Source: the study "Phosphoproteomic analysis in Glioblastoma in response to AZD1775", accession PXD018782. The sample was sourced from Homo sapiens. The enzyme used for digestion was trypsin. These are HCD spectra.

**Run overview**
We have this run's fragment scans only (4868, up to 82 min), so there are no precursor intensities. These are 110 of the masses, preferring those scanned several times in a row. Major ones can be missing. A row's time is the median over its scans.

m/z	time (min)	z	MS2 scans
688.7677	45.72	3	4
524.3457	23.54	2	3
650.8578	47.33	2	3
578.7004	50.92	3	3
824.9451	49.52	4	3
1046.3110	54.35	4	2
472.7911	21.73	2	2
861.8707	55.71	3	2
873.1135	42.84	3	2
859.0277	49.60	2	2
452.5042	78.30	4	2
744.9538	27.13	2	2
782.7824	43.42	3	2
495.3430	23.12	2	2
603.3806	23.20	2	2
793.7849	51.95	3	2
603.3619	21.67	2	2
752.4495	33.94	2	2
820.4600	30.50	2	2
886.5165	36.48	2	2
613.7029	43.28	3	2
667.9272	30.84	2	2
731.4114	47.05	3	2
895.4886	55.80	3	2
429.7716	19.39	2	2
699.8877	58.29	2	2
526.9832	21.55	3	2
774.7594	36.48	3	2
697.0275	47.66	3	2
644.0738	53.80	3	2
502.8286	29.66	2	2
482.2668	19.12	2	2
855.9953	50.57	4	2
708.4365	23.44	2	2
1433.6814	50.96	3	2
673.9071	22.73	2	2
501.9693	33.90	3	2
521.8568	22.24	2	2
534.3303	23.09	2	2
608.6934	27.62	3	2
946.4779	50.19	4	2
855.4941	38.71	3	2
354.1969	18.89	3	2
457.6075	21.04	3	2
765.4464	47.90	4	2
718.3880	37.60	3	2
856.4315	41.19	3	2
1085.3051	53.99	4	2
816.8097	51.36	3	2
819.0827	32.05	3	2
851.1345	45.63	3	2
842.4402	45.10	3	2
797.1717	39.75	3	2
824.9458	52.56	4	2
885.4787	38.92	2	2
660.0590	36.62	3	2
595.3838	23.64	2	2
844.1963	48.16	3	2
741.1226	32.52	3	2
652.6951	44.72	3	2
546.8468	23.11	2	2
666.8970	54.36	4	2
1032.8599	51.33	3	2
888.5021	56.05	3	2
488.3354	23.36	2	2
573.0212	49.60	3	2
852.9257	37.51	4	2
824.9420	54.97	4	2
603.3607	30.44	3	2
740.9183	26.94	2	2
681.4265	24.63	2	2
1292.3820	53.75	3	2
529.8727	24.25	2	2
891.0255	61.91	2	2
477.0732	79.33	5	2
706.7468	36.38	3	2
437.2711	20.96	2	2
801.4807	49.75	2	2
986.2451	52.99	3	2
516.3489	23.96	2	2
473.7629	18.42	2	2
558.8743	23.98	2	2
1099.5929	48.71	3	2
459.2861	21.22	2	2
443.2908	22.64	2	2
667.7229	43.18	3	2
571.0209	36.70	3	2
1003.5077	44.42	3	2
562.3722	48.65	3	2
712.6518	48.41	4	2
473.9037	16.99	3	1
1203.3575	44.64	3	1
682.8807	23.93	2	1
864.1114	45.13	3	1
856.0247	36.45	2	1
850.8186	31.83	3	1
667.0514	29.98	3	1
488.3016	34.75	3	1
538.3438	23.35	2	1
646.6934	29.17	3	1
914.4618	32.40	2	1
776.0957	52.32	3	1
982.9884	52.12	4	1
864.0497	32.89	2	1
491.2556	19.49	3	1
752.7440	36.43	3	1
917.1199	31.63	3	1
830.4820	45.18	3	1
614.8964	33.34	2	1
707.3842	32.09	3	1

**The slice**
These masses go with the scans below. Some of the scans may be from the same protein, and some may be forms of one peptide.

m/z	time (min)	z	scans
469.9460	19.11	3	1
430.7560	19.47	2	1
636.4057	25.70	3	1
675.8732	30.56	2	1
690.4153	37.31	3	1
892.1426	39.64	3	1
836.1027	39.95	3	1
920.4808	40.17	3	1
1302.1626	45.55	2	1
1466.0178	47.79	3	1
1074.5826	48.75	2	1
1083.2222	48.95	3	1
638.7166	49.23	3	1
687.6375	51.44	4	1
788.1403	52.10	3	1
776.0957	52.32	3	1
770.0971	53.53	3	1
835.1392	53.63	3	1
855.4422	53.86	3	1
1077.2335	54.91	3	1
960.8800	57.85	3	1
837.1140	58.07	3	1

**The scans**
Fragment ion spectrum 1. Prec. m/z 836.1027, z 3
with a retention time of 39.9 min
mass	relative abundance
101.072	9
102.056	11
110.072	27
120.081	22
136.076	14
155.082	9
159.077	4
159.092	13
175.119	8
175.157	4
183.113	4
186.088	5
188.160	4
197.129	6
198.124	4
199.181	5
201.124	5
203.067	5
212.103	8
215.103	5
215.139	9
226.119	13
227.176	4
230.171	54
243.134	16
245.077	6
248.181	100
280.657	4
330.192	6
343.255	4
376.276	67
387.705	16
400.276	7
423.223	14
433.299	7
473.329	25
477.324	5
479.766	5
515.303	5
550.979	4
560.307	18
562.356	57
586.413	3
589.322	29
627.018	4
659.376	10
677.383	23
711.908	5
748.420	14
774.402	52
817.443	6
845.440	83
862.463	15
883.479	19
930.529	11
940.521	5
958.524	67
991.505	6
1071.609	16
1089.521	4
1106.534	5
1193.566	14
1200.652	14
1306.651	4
ID: [TMT6plex]-GLC[Carbamidomethyl]VDALIELSDENADWK[TMT6plex] - 99%
Protein: Follistatin-related protein 1 (FSTL1, Q12841)
Peak labels: Imm-E (102.056), Imm-W (159.092), int(LS-H2O) (183.113), int(NA) (186.088), int(LI-CO) (199.181), int(LS) (201.124), int(SD) (203.067), int(VD) (215.103), int(IE-CO) (215.139), int(LI) (227.176), tag ion (230.171), int(IE) (243.134), int(DE) (245.077), y3-H2O++ (330.192), y1 (376.276), b2 (400.276), y5-NH3++ (423.223), b3 (560.307), y2 (562.356), b4 (659.376), y3 (677.383), y4 (748.420), b5 (774.402), a6 (817.443), b6 (845.440), y5 (862.463), a7 (930.529), b7-H2O (940.521), b7 (958.524), y6 (991.505), b8 (1071.609), y7 (1106.534), y8 (1193.566), b9 (1200.652), y9 (1306.651)

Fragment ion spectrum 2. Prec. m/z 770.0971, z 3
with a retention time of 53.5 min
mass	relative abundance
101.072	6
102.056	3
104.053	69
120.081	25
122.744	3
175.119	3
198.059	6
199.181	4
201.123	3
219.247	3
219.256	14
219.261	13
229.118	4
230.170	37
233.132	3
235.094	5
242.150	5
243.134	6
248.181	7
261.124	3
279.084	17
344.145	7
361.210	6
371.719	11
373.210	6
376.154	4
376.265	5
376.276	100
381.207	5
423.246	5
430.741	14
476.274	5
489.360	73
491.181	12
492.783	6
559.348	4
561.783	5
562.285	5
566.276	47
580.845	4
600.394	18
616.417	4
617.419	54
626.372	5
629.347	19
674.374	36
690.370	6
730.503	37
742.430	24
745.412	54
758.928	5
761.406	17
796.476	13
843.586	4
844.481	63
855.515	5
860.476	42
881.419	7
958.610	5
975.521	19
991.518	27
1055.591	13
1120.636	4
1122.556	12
ID: [TMT6plex]-MVVDAVMM[Oxidation]LDDLLQLK[TMT6plex] - 70%; alternatively [TMT6plex]-MVVDAVM[Oxidation]MLDDLLQLK[TMT6plex] - 25%
The peaks do not settle the modification site.
Protein: T-complex protein 1 subunit eta (CCT7, Q99832)
Peak labels for the leading candidate: Imm-Q (101.072), Imm-M (104.053), int(LD-CO) (201.123), int(LD) (229.118), tag ion (230.170), int(LQ) (242.150), int(MM[Oxidation]) (279.084), int(LDD) (344.145), b1 (361.210), int(M[Oxidation]LD) (376.154), y1 (376.276), y2 (489.360), int(M[Oxidation]LDD) (491.181), b3 (559.348), y3-NH3 (600.394), y3 (617.419), b4 (674.374), y4 (730.503), b5 (745.412), y5 (843.586), b6 (844.481), y6 (958.610), b7 (975.521), b8 (1122.556)

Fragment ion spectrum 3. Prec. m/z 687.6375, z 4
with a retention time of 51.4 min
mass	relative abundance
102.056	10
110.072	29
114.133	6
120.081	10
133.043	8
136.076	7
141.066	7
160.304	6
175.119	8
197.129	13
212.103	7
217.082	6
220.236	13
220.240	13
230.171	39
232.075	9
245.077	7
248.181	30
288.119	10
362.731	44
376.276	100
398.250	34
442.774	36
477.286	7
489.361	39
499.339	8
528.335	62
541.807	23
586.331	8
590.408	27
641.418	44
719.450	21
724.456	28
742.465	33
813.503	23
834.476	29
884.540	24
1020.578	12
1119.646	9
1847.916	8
ID: [TMT6plex]-INALTAASEAAC[Carbamidomethyl]LIVSVDETIK[TMT6plex] - 99%
Protein: T-complex protein 1 subunit eta (CCT7, Q99832)
Peak labels: Imm-E (102.056), Imm-C(cam) (133.043), int(SE) (217.082), tag ion (230.171), int(AC[Carbamidomethyl]) (232.075), int(DE) (245.077), int(ASE) (288.119), y1 (376.276), y2 (489.361), b3 (528.335), y3 (590.408), b4 (641.418), y4 (719.450), b5-H2O (724.456), b5 (742.465), b6 (813.503), y5 (834.476), b7 (884.540), y7 (1020.578), y8 (1119.646)

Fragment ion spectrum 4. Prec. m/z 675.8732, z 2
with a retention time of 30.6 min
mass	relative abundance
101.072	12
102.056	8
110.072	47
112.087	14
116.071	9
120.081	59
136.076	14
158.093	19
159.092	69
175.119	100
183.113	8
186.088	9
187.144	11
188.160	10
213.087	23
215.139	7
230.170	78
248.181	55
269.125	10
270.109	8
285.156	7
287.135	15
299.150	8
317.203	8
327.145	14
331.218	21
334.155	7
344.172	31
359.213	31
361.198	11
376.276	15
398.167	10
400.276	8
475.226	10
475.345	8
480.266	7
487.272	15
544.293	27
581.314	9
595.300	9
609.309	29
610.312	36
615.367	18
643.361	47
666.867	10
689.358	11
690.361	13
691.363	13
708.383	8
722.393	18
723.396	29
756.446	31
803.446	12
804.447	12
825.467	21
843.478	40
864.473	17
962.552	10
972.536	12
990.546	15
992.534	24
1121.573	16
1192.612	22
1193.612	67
ID: [TMT6plex]-EQGVLSFWR - 99%
Protein: ADP/ATP translocase 2 (SLC25A5, P05141) (or a close relative)
Peak labels: Imm-Q (101.072), Imm-E (102.056), Imm-R-NH3 (112.087), Imm-F (120.081), y1-NH3 (158.093), Imm-W (159.092), y1 (175.119), int(QG) (186.088), tag ion (230.170), int(QGV) (285.156), a1 (331.218), int(FW) (334.155), y2-NH3 (344.172), b1 (359.213), y2 (361.198), b2 (487.272), b3 (544.293), y4 (595.300), a4 (615.367), b4 (643.361), precursor-H2O++ (666.867), y5-NH3 (691.363), y5 (708.383), b5 (756.446), b6-H2O (825.467), b6 (843.478), y7 (864.473), a7 (962.552), b7-H2O (972.536), b7 (990.546), y8 (992.534)

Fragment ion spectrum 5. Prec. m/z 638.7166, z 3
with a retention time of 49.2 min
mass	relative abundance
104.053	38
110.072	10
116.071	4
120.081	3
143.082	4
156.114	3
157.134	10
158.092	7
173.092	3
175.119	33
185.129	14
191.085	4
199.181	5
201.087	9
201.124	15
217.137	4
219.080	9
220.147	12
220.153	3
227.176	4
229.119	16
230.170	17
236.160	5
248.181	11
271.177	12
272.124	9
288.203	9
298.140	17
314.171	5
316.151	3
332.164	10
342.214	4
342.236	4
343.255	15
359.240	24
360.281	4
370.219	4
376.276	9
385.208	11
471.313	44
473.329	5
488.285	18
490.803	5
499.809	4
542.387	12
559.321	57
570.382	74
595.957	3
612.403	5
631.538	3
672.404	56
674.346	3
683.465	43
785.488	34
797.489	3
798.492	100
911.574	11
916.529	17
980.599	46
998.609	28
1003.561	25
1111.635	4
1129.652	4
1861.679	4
ID: [TMT6plex]-IQVIDISMILAEAIR - 99%
Protein: Ribose-phosphate pyrophosphokinase 1 (PRPS1, P60891) (or a close relative)
Peak labels: Imm-M (104.053), int(LA-CO) (157.134), y1-NH3 (158.092), int(AE-CO) (173.092), y1 (175.119), int(LA) (185.129), int(SM-CO) (191.085), int(IL-CO) (199.181), int(AE) (201.087), int(IS) (201.124), int(SM) (219.080), int(IL) (227.176), int(ID) (229.119), tag ion (230.170), y2-NH3 (271.177), int(AEA) (272.124), y2 (288.203), int(DIS-H2O) (298.140), int(LAE) (314.171), int(DIS) (316.151), int(ISM) (332.164), y3-NH3 (342.214), b1 (343.255), y3 (359.240), int(LAEA) (385.208), b2 (471.313), y4 (488.285), a3 (542.387), y5 (559.321), b3 (570.382), y6 (672.404), b4 (683.465), y7 (785.488), b5 (798.492), b6 (911.574), y8 (916.529), b7-H2O (980.599), b7 (998.609), y9 (1003.561), b8-H2O (1111.635), b8 (1129.652)

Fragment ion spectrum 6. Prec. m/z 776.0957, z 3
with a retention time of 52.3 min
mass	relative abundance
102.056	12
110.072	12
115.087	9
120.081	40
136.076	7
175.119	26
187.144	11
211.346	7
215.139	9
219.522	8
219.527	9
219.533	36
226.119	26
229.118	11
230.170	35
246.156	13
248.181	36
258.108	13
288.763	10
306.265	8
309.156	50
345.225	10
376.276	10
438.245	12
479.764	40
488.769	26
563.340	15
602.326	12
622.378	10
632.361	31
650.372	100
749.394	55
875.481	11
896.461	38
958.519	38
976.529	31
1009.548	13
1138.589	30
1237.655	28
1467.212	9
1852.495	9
ID: [TMT6plex]-FVSSPQTIVELFFQEVAR - 99%
Protein: Nuclear pore complex protein Nup160 (NUP160, Q12769)
Peak labels: Imm-E (102.056), Imm-F (120.081), y1 (175.119), int(TI-CO) (187.144), int(TI) (215.139), int(PQ) (226.119), int(VE) (229.118), tag ion (230.170), y2 (246.156), int(QE) (258.108), y3 (345.225), b3 (563.340), y5 (602.326), a4 (622.378), b4-H2O (632.361), b4 (650.372), y6 (749.394), b6 (875.481), y7 (896.461), b7-H2O (958.519), b7 (976.529), y8 (1009.548), y9 (1138.589), y10 (1237.655)

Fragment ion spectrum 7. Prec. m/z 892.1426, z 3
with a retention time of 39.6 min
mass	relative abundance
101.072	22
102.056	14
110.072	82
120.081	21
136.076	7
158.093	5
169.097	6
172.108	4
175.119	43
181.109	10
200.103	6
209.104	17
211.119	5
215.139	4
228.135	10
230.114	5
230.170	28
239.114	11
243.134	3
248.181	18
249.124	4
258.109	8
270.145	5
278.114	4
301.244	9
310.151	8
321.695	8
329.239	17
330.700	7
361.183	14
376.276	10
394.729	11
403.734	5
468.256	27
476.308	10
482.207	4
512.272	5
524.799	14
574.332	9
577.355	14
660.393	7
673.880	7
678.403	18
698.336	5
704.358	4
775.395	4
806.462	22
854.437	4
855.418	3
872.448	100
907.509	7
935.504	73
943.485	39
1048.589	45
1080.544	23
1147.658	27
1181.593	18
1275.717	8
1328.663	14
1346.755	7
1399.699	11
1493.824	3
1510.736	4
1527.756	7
ID: [TMT6plex]-VFTTQELVQAFTHAPATLEADR - 99%
Protein: Activator of 90 kDa heat shock protein ATPase homolog 1 (AHSA1, O95433)
Peak labels: Imm-Q (101.072), Imm-E (102.056), Imm-H (110.072), Imm-F (120.081), y1-NH3 (158.093), int(AP) (169.097), int(QA-CO) (172.108), y1 (175.119), int(HA-CO) (181.109), int(QA) (200.103), int(HA) (209.104), int(TH-CO) (211.119), int(TL) (215.139), int(VQ) (228.135), int(TQ) (230.114), tag ion (230.170), int(TH) (239.114), int(EL) (243.134), int(FT) (249.124), int(QE) (258.109), int(PAT) (270.145), a1 (301.244), int(THA) (310.151), b1 (329.239), y3 (361.183), b2 (476.308), int(PATLE) (512.272), b3 (577.355), b4-H2O (660.393), b4 (678.403), y6 (704.358), y7 (775.395), b5 (806.462), y8-H2O (854.437), y8-NH3 (855.418), y8 (872.448), a6 (907.509), b6 (935.504), y9 (943.485), b7 (1048.589), y10 (1080.544), b8 (1147.658), y11 (1181.593), b9 (1275.717), y12 (1328.663), b10 (1346.755), y13 (1399.699), b11 (1493.824), y14-NH3 (1510.736), y14 (1527.756)

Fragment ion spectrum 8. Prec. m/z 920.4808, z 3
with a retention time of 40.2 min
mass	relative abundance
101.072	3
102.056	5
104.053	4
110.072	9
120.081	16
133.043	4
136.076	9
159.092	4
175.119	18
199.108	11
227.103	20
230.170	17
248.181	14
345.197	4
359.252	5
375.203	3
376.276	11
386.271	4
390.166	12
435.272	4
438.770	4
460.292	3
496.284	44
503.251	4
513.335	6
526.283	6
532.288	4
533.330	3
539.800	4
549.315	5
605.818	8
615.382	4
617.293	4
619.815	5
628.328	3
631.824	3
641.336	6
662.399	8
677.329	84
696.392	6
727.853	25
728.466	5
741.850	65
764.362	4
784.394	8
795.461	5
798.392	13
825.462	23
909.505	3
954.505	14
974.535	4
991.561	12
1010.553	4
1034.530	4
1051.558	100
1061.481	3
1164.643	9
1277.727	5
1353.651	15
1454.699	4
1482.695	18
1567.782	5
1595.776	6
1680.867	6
ID: [TMT6plex]-RVFIMDSC[Carbamidomethyl]DELIPEYLNFIR - 99%
Protein: Heat shock protein HSP 90-beta (HSP90AB1, P08238)
Peak labels: Imm-E (102.056), Imm-M (104.053), Imm-F (120.081), Imm-C(cam) (133.043), Imm-Y (136.076), y1 (175.119), int(PE-CO) (199.108), int(PE) (227.103), tag ion (230.170), int(LNF) (375.203), b1 (386.271), int(PEY) (390.166), y3 (435.272), b5++ (438.770), b6++ (496.284), int(IPEY) (503.251), y8++ (526.283), y4-NH3 (532.288), b7++ (539.800), y4 (549.315), b3-NH3 (615.382), int(PEYLN) (617.293), b8++ (619.815), y5 (662.399), b9++ (677.329), b4-NH3 (728.466), b10++ (741.850), int(PEYLNF) (764.362), b11++ (798.392), y6 (825.462), y7 (954.505), b6-NH3 (974.535), b6 (991.561), y8-NH3 (1034.530), y8 (1051.558), y9 (1164.643), y10 (1277.727), b9 (1353.651), a10 (1454.699), b10 (1482.695), a11 (1567.782), b11 (1595.776)

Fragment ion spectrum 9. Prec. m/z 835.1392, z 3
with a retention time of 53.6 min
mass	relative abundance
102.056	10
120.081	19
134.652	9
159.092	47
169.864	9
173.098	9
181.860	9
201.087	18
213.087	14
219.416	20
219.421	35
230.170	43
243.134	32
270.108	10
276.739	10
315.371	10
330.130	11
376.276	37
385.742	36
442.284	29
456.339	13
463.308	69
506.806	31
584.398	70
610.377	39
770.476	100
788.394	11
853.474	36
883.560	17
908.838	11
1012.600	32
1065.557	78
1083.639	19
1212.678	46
ID: [TMT6plex]-IIQWLEAEIIPDGWFSK[TMT6plex] - 99%
Protein: Follistatin-related protein 1 (FSTL1, Q12841)
Peak labels: Imm-E (102.056), Imm-F (120.081), Imm-W (159.092), int(EA) (201.087), int(PD) (213.087), tag ion (230.170), int(LE) (243.134), int(PDG) (270.108), int(EAE) (330.130), y1 (376.276), b2 (456.339), y2 (463.308), b3 (584.398), y3 (610.377), b4 (770.476), y5 (853.474), b5 (883.560), b6 (1012.600), y7 (1065.557), b7 (1083.639), b8 (1212.678)

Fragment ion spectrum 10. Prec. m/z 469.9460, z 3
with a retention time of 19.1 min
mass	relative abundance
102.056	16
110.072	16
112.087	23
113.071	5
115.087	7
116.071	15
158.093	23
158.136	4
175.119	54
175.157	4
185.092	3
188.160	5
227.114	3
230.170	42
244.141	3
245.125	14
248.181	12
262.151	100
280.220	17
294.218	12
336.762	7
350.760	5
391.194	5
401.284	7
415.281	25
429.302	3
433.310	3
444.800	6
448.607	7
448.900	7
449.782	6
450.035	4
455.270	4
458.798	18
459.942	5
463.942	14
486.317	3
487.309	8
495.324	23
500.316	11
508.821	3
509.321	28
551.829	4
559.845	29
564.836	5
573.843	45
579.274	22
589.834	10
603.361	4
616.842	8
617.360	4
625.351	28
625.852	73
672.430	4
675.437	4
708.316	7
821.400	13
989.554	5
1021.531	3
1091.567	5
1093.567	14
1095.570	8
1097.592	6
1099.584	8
ID: [TMT6plex]-K[TMT6plex]LESTESR - 99%
Protein: Prelamin-A/C (LMNA, P02545)
Peak labels: Imm-E (102.056), Imm-R-NH3 (112.087), y1-NH3 (158.093), y1 (175.119), tag ion (230.170), y2-H2O (244.141), y2-NH3 (245.125), y2 (262.151), b1++ (294.218), b2++ (350.760), y3 (391.194), b3++ (415.281), b4++ (458.798), precursor-H2O+++ (463.942), b5-H2O++ (500.316), b5++ (509.321), b6-H2O++ (564.836), b6++ (573.843), y5 (579.274), b7++ (617.360), y6 (708.316), y7 (821.400)

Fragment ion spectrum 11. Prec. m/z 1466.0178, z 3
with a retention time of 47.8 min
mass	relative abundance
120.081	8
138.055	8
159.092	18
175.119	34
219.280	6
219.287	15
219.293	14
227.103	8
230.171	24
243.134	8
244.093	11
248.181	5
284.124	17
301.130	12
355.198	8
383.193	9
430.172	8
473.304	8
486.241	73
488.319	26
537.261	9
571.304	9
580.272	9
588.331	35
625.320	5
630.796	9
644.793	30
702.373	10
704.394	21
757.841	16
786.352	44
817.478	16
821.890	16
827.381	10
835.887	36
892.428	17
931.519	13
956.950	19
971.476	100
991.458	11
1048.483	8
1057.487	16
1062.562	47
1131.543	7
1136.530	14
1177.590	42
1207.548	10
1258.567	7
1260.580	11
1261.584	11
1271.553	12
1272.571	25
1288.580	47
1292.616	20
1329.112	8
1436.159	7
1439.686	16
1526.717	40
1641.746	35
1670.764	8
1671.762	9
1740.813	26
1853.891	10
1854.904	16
ID: [TMT6plex]-SRDNGPDGMEPEGVIESNWNEIVDSFDDMNLSESLLR - 99%
Protein: Eukaryotic initiation factor 4A-I (EIF4A1, P60842)
Peak labels: Imm-F (120.081), Imm-W (159.092), y1 (175.119), int(EP) (227.103), tag ion (230.171), int(IE) (243.134), int(NE) (244.093), int(PEG) (284.124), int(NW) (301.130), int(PEGV) (383.193), int(WNE) (430.172), b2 (473.304), b7++ (486.241), y4 (488.319), b3-NH3 (571.304), b9++ (580.272), b3 (588.331), int(PEGVIE) (625.320), b10++ (644.793), b4 (702.373), y6 (704.394), b12++ (757.841), b13++ (786.352), y7 (817.478), b14-NH3++ (827.381), b14++ (835.887), b15++ (892.428), y8 (931.519), b16++ (956.950), b7 (971.476), b17-H2O++ (991.458), b18-H2O++ (1048.483), b18++ (1057.487), y9 (1062.562), y10 (1177.590), b20++ (1207.548), a10 (1260.580), a10 isotope (1261.584), b10-NH3 (1271.553), b10 (1288.580), y11 (1292.616), y12 (1439.686), y13 (1526.717), y14 (1641.746), b14 (1670.764), b14 isotope (1671.762), y15 (1740.813), y16 (1853.891), y16 isotope (1854.904)

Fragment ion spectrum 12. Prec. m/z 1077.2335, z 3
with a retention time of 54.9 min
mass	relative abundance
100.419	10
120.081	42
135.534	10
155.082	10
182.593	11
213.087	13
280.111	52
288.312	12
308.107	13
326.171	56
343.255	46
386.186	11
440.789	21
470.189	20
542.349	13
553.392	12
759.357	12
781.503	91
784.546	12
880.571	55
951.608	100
ID: [TMT6plex]-LPIIDVAPLDVGAPDQEFGFDVGPVC[Carbamidomethyl]FL - 60%; alternatively other - 40%
Protein: Collagen alpha-1(I) chain (COL1A1, P02452), if the peptide is right
Peak labels: Imm-F (120.081), int(GP) (155.082), int(PD) (213.087), int(C[Carbamidomethyl]F-CO) (280.111), int(C[Carbamidomethyl]F) (308.107), int(PLD) (326.171), b1 (343.255), int(PDQE) (470.189), b3 (553.392), b5 (781.503), b6 (880.571), b7 (951.608)

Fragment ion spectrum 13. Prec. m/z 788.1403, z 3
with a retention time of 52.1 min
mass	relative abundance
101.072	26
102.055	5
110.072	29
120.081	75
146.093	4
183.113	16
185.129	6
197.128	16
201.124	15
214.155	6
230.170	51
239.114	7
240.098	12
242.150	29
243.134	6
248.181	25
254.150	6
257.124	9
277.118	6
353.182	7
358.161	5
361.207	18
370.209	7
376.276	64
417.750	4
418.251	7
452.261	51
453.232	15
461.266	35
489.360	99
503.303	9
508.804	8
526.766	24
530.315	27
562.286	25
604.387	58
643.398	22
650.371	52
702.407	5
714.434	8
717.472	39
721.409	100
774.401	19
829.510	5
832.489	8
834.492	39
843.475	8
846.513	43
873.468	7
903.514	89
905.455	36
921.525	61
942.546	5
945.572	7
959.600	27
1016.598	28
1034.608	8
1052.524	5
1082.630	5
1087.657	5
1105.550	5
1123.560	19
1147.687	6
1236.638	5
ID: [TMT6plex]-TATFAISILQQIELDLK[TMT6plex] - 99%
Protein: Eukaryotic initiation factor 4A-I (EIF4A1, P60842)
Peak labels: Imm-Q (101.072), Imm-E (102.055), Imm-F (120.081), int(IS-H2O) (183.113), int(AI) (185.129), int(IS) (201.124), int(LQ-CO) (214.155), tag ion (230.170), int(LQ) (242.150), int(IE) (243.134), int(QQ) (257.124), int(ELD) (358.161), int(LQQ) (370.209), y1 (376.276), y2 (489.360), b3 (503.303), y3 (604.387), b4 (650.371), y4 (717.472), b5 (721.409), b6 (834.492), y5 (846.513), b7-H2O (903.514), b7 (921.525), y6 (959.600), y16++ (1016.598), b8 (1034.608), y7 (1087.657), b9 (1147.687)

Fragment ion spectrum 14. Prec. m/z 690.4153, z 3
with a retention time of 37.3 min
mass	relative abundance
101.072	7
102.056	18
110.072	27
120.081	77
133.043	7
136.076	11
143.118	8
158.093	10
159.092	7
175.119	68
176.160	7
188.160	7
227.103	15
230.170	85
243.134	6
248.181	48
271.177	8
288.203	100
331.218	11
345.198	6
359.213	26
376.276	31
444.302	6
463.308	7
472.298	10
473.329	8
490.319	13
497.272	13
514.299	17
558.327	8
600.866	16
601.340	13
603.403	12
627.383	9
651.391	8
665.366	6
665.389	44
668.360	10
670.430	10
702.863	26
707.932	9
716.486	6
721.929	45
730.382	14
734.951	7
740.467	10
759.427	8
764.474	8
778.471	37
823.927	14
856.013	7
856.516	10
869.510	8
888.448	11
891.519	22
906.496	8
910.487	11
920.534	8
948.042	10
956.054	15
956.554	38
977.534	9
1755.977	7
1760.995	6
ID: [TMT6plex]-EIEELK[TMT6plex]ELLPEIR - 99%
Protein: Nuclear autoantigenic sperm protein (NASP, P49321)
Peak labels: Imm-E (102.056), y1-NH3 (158.093), y1 (175.119), int(PE) (227.103), tag ion (230.170), int(IE) (243.134), y2-NH3 (271.177), y2 (288.203), a1 (331.218), b1 (359.213), a2 (444.302), b2 (472.298), y4-NH3 (497.272), y4 (514.299), b6++ (600.866), b3 (601.340), y5 (627.383), b7++ (665.389), y9++ (670.430), b8++ (721.929), b4 (730.382), y10++ (734.951), y6 (740.467), b9++ (778.471), y12++ (856.013), y12++ isotope (856.516), y7 (869.510), b11++ (891.519)

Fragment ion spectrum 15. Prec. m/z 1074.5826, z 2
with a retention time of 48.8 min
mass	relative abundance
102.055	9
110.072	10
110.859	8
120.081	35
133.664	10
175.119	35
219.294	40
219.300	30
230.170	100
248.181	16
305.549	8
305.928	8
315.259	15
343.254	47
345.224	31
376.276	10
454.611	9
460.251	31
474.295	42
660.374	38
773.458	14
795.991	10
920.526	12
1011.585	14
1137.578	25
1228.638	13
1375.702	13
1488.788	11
ID: [TMT6plex]-LMWLFGC[Carbamidomethyl]PLLLDDVAR - 99%
Protein: Phosphoribosylformylglycinamidine synthase (PFAS, O15067)
Peak labels: Imm-F (120.081), y1 (175.119), tag ion (230.170), a1 (315.259), b1 (343.254), y3 (345.224), y4 (460.251), b2 (474.295), b3 (660.374), b4 (773.458), b5 (920.526), y9 (1011.585), b7 (1137.578), y11 (1228.638), y12 (1375.702), y13 (1488.788)

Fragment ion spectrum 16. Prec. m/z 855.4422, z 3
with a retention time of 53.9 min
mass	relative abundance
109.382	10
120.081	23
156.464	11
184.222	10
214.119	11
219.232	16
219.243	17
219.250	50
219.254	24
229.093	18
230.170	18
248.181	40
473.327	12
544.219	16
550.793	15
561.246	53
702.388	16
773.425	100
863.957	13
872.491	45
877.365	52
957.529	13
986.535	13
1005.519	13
ID: [TMT6plex]-TLEEAVNNIITFLGMQPC[Carbamidomethyl]ER - 90%
Protein: Coatomer subunit gamma-2 (COPG2, Q9UBF2)
Peak labels: Imm-F (120.081), int(VN) (214.119), int(NN) (229.093), tag ion (230.170), y4-NH3 (544.219), y4 (561.246), b4 (702.388), b5 (773.425), b6 (872.491), y7 (877.365), b7 (986.535)

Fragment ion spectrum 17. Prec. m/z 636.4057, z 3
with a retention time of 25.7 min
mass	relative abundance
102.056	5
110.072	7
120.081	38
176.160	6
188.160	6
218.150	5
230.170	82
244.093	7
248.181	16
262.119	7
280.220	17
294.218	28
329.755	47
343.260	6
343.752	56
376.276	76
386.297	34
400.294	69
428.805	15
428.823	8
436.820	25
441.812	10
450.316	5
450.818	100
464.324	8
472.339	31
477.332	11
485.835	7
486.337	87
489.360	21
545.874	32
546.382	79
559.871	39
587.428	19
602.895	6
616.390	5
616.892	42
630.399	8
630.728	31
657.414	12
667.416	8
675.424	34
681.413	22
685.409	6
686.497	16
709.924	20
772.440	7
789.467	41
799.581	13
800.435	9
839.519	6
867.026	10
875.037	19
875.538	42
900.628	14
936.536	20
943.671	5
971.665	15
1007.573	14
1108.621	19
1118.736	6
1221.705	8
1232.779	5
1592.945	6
ID: [TMT6plex]-K[TMT6plex]VREYQVGIK[TMT6plex] - 98%
Protein: Transcriptional enhancer factor TEF-5 (TEAD3, Q99594)
Peak labels: Imm-E (102.056), tag ion (230.170), b1++ (294.218), b2++ (343.752), y1 (376.276), y2 (489.360), y3 (546.382), b1 (587.428), precursor-H2O+++ (630.399), precursor-NH3+++ (630.728), b7++ (681.413), b2 (686.497), b8++ (709.924), y8 (1221.705)

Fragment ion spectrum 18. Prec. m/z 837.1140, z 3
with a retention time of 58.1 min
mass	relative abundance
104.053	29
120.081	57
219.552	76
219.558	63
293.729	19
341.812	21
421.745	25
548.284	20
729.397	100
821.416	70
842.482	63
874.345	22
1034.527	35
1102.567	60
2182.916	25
ID: [TMT6plex]-GDVDILMEFLLNVTTAPEFR - 90%
Protein: Cytochrome b-c1 complex subunit 2, mitochondrial (UQCRC2, P22695)
Peak labels: Imm-M (104.053), Imm-F (120.081), y4 (548.284), b5 (729.397), y7 (821.416), b6 (842.482), y9 (1034.527), b8 (1102.567)

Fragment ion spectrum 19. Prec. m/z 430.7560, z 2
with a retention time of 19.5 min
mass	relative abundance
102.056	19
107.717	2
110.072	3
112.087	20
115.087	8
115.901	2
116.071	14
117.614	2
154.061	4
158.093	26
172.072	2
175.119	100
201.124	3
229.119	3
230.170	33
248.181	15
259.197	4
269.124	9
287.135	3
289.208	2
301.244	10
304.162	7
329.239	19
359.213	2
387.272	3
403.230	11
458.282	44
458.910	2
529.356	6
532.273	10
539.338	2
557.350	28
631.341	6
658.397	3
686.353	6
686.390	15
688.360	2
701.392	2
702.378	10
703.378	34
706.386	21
ID: no confident match

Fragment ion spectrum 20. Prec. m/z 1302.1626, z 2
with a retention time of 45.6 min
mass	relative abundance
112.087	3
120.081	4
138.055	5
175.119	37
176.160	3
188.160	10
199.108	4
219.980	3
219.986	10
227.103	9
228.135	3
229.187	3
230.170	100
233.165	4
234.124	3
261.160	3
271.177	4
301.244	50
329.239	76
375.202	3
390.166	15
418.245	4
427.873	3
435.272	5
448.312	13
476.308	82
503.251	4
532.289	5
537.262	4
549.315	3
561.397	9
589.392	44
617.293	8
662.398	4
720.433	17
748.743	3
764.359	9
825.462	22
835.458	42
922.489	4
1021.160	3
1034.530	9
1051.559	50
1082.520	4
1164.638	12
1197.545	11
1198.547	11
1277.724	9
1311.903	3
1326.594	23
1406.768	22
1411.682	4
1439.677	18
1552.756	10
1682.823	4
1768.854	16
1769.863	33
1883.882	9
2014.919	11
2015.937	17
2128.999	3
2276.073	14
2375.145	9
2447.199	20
Against scan 8, the neutral mass is about 156.11 Da lighter. Shared peaks include scan 8's y1, y3, y4, y5, y6, y8, y9 and y10. Moved by the same mass: scan 8's b6 to 835.458 (b5 here), b9 to 1197.545 (b8 here), b10 to 1326.594 (b9 here), b11 to 1439.677 (b10 here).
ID: [TMT6plex]-VFIMDSC[Carbamidomethyl]DELIPEYLNFIR - 99%
Protein: Heat shock protein HSP 90-beta (HSP90AB1, P08238)
Peak labels: Imm-R-NH3 (112.087), Imm-F (120.081), y1 (175.119), int(PE-CO) (199.108), int(PE) (227.103), int(LN) (228.135), tag ion (230.170), int(FI-CO) (233.165), int(FI) (261.160), y2-NH3 (271.177), a1 (301.244), b1 (329.239), int(LNF) (375.202), int(PEY) (390.166), y3-NH3 (418.245), y3 (435.272), a2 (448.312), b2 (476.308), int(IPEY) (503.251), y4-NH3 (532.289), y4 (549.315), a3 (561.397), b3 (589.392), int(PEYLN) (617.293), y5 (662.398), b4 (720.433), int(PEYLNF) (764.359), y6 (825.462), b5 (835.458), b6 (922.489), y8-NH3 (1034.530), y8 (1051.559), b7 (1082.520), y9 (1164.638), b8 (1197.545), b8 isotope (1198.547), y10 (1277.724), b9 (1326.594), y11 (1406.768), a10 (1411.682), b10 (1439.677), b11 (1552.756), y14 (1768.854), y14 isotope (1769.863), y15 (1883.882), y16 (2014.919), y16 isotope (2015.937)

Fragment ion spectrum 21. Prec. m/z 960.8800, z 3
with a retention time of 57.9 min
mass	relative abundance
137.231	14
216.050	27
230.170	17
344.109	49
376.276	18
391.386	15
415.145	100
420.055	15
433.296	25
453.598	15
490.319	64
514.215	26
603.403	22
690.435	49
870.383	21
ID: no confident match

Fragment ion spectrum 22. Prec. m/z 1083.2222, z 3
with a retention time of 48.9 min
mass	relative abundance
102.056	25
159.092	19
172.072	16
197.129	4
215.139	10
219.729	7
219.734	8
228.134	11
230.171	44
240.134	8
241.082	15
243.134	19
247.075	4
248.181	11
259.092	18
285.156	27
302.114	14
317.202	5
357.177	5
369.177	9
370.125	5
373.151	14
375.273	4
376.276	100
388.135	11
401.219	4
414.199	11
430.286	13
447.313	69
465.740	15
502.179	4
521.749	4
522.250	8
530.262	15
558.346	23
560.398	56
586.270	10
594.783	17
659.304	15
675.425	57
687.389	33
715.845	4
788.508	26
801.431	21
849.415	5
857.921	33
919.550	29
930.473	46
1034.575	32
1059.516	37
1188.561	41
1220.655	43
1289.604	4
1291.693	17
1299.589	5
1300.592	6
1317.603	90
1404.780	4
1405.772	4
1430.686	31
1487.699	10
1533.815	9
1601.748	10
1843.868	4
ID: [TMT6plex]-SLQENEEEEIGNLELAWDMLDLAK[TMT6plex] - 99%
Protein: Nuclear autoantigenic sperm protein (NASP, P49321)
Peak labels: Imm-E (102.056), Imm-W (159.092), int(GN) (172.072), int(EI-CO) (215.139), int(NL) (228.134), tag ion (230.171), int(EE-H2O) (241.082), int(EI) (243.134), int(DM) (247.075), int(EE) (259.092), int(IGN) (285.156), int(WD) (302.114), b1 (317.202), int(NLE) (357.177), int(EEE-H2O) (370.125), int(AWD) (373.151), y1 (376.276), int(EEE) (388.135), int(EIGN) (414.199), b2 (430.286), y2 (447.313), int(ENEE) (502.179), b3 (558.346), y3 (560.398), y4 (675.425), b4 (687.389), y5 (788.508), b5 (801.431), y6 (919.550), b6 (930.473), y7 (1034.575), b7 (1059.516), b8 (1188.561), y8 (1220.655), a9 (1289.604), y9 (1291.693), b9-H2O (1299.589), b9-H2O isotope (1300.592), b9 (1317.603), y10 (1404.780), y10 isotope (1405.772), b10 (1430.686), b11 (1487.699), y11 (1533.815), b12 (1601.748), b14 (1843.868)

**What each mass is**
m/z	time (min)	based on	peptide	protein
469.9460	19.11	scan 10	[TMT6plex]-K[TMT6plex]LESTESR	LMNA
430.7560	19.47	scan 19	no label	-
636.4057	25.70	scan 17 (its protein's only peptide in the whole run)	[TMT6plex]-K[TMT6plex]VREYQVGIK[TMT6plex]	TEAD3 (rests on one peptide)
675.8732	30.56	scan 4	[TMT6plex]-EQGVLSFWR	SLC25A5 (or a close relative)
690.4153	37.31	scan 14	[TMT6plex]-EIEELK[TMT6plex]ELLPEIR	NASP
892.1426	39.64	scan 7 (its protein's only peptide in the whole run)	[TMT6plex]-VFTTQELVQAFTHAPATLEADR	AHSA1 (rests on one peptide)
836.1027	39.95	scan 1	[TMT6plex]-GLC[Carbamidomethyl]VDALIELSDENADWK[TMT6plex]	FSTL1
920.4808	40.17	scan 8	[TMT6plex]-RVFIMDSC[Carbamidomethyl]DELIPEYLNFIR	HSP90AB1
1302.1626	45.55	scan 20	[TMT6plex]-VFIMDSC[Carbamidomethyl]DELIPEYLNFIR	HSP90AB1
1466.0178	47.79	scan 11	[TMT6plex]-SRDNGPDGMEPEGVIESNWNEIVDSFDDMNLSESLLR	EIF4A1
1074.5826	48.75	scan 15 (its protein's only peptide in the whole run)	[TMT6plex]-LMWLFGC[Carbamidomethyl]PLLLDDVAR	PFAS (rests on one peptide)
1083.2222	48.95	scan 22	[TMT6plex]-SLQENEEEEIGNLELAWDMLDLAK[TMT6plex]	NASP
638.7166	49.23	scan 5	[TMT6plex]-IQVIDISMILAEAIR	PRPS1 (or a close relative)
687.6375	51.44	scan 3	[TMT6plex]-INALTAASEAAC[Carbamidomethyl]LIVSVDETIK[TMT6plex]	CCT7
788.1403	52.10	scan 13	[TMT6plex]-TATFAISILQQIELDLK[TMT6plex]	EIF4A1
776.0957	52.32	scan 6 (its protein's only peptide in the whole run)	[TMT6plex]-FVSSPQTIVELFFQEVAR	NUP160 (rests on one peptide)
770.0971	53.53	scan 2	[TMT6plex]-MVVDAVMM[Oxidation]LDDLLQLK[TMT6plex] (site uncertain)	CCT7
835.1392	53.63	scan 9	[TMT6plex]-IIQWLEAEIIPDGWFSK[TMT6plex]	FSTL1
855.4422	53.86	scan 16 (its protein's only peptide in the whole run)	[TMT6plex]-TLEEAVNNIITFLGMQPC[Carbamidomethyl]ER	COPG2 (rests on one peptide)
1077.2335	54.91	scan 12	[TMT6plex]-LPIIDVAPLDVGAPDQEFGFDVGPVC[Carbamidomethyl]FL (uncertain)	COL1A1, if the peptide is right
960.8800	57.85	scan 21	no label	-
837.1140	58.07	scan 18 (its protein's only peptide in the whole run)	[TMT6plex]-GDVDILMEFLLNVTTAPEFR	UQCRC2 (rests on one peptide)

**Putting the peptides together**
- Scans 1 and 9: 2 peptides of Follistatin-related protein 1 (FSTL1, Q12841). These scans cover residues 125-141 and 195-212 of its 308 residues.
- Scans 2 and 3: 2 peptides of T-complex protein 1 subunit eta (CCT7, Q99832). These scans cover residues 178-193 and 500-521 of its 543 residues.
- Scans 8 and 20: 2 peptides of Heat shock protein HSP 90-beta (HSP90AB1, P08238). These scans cover residues 359-378 of its 724 residues.
- Scans 11 and 13: 2 peptides of Eukaryotic initiation factor 4A-I (EIF4A1, P60842). These scans cover residues 9-45 and 83-99 of its 406 residues.
- Scans 14 and 22: 2 peptides of Nuclear autoantigenic sperm protein (NASP, P49321). These scans cover residues 503-526 and 638-650 of its 788 residues.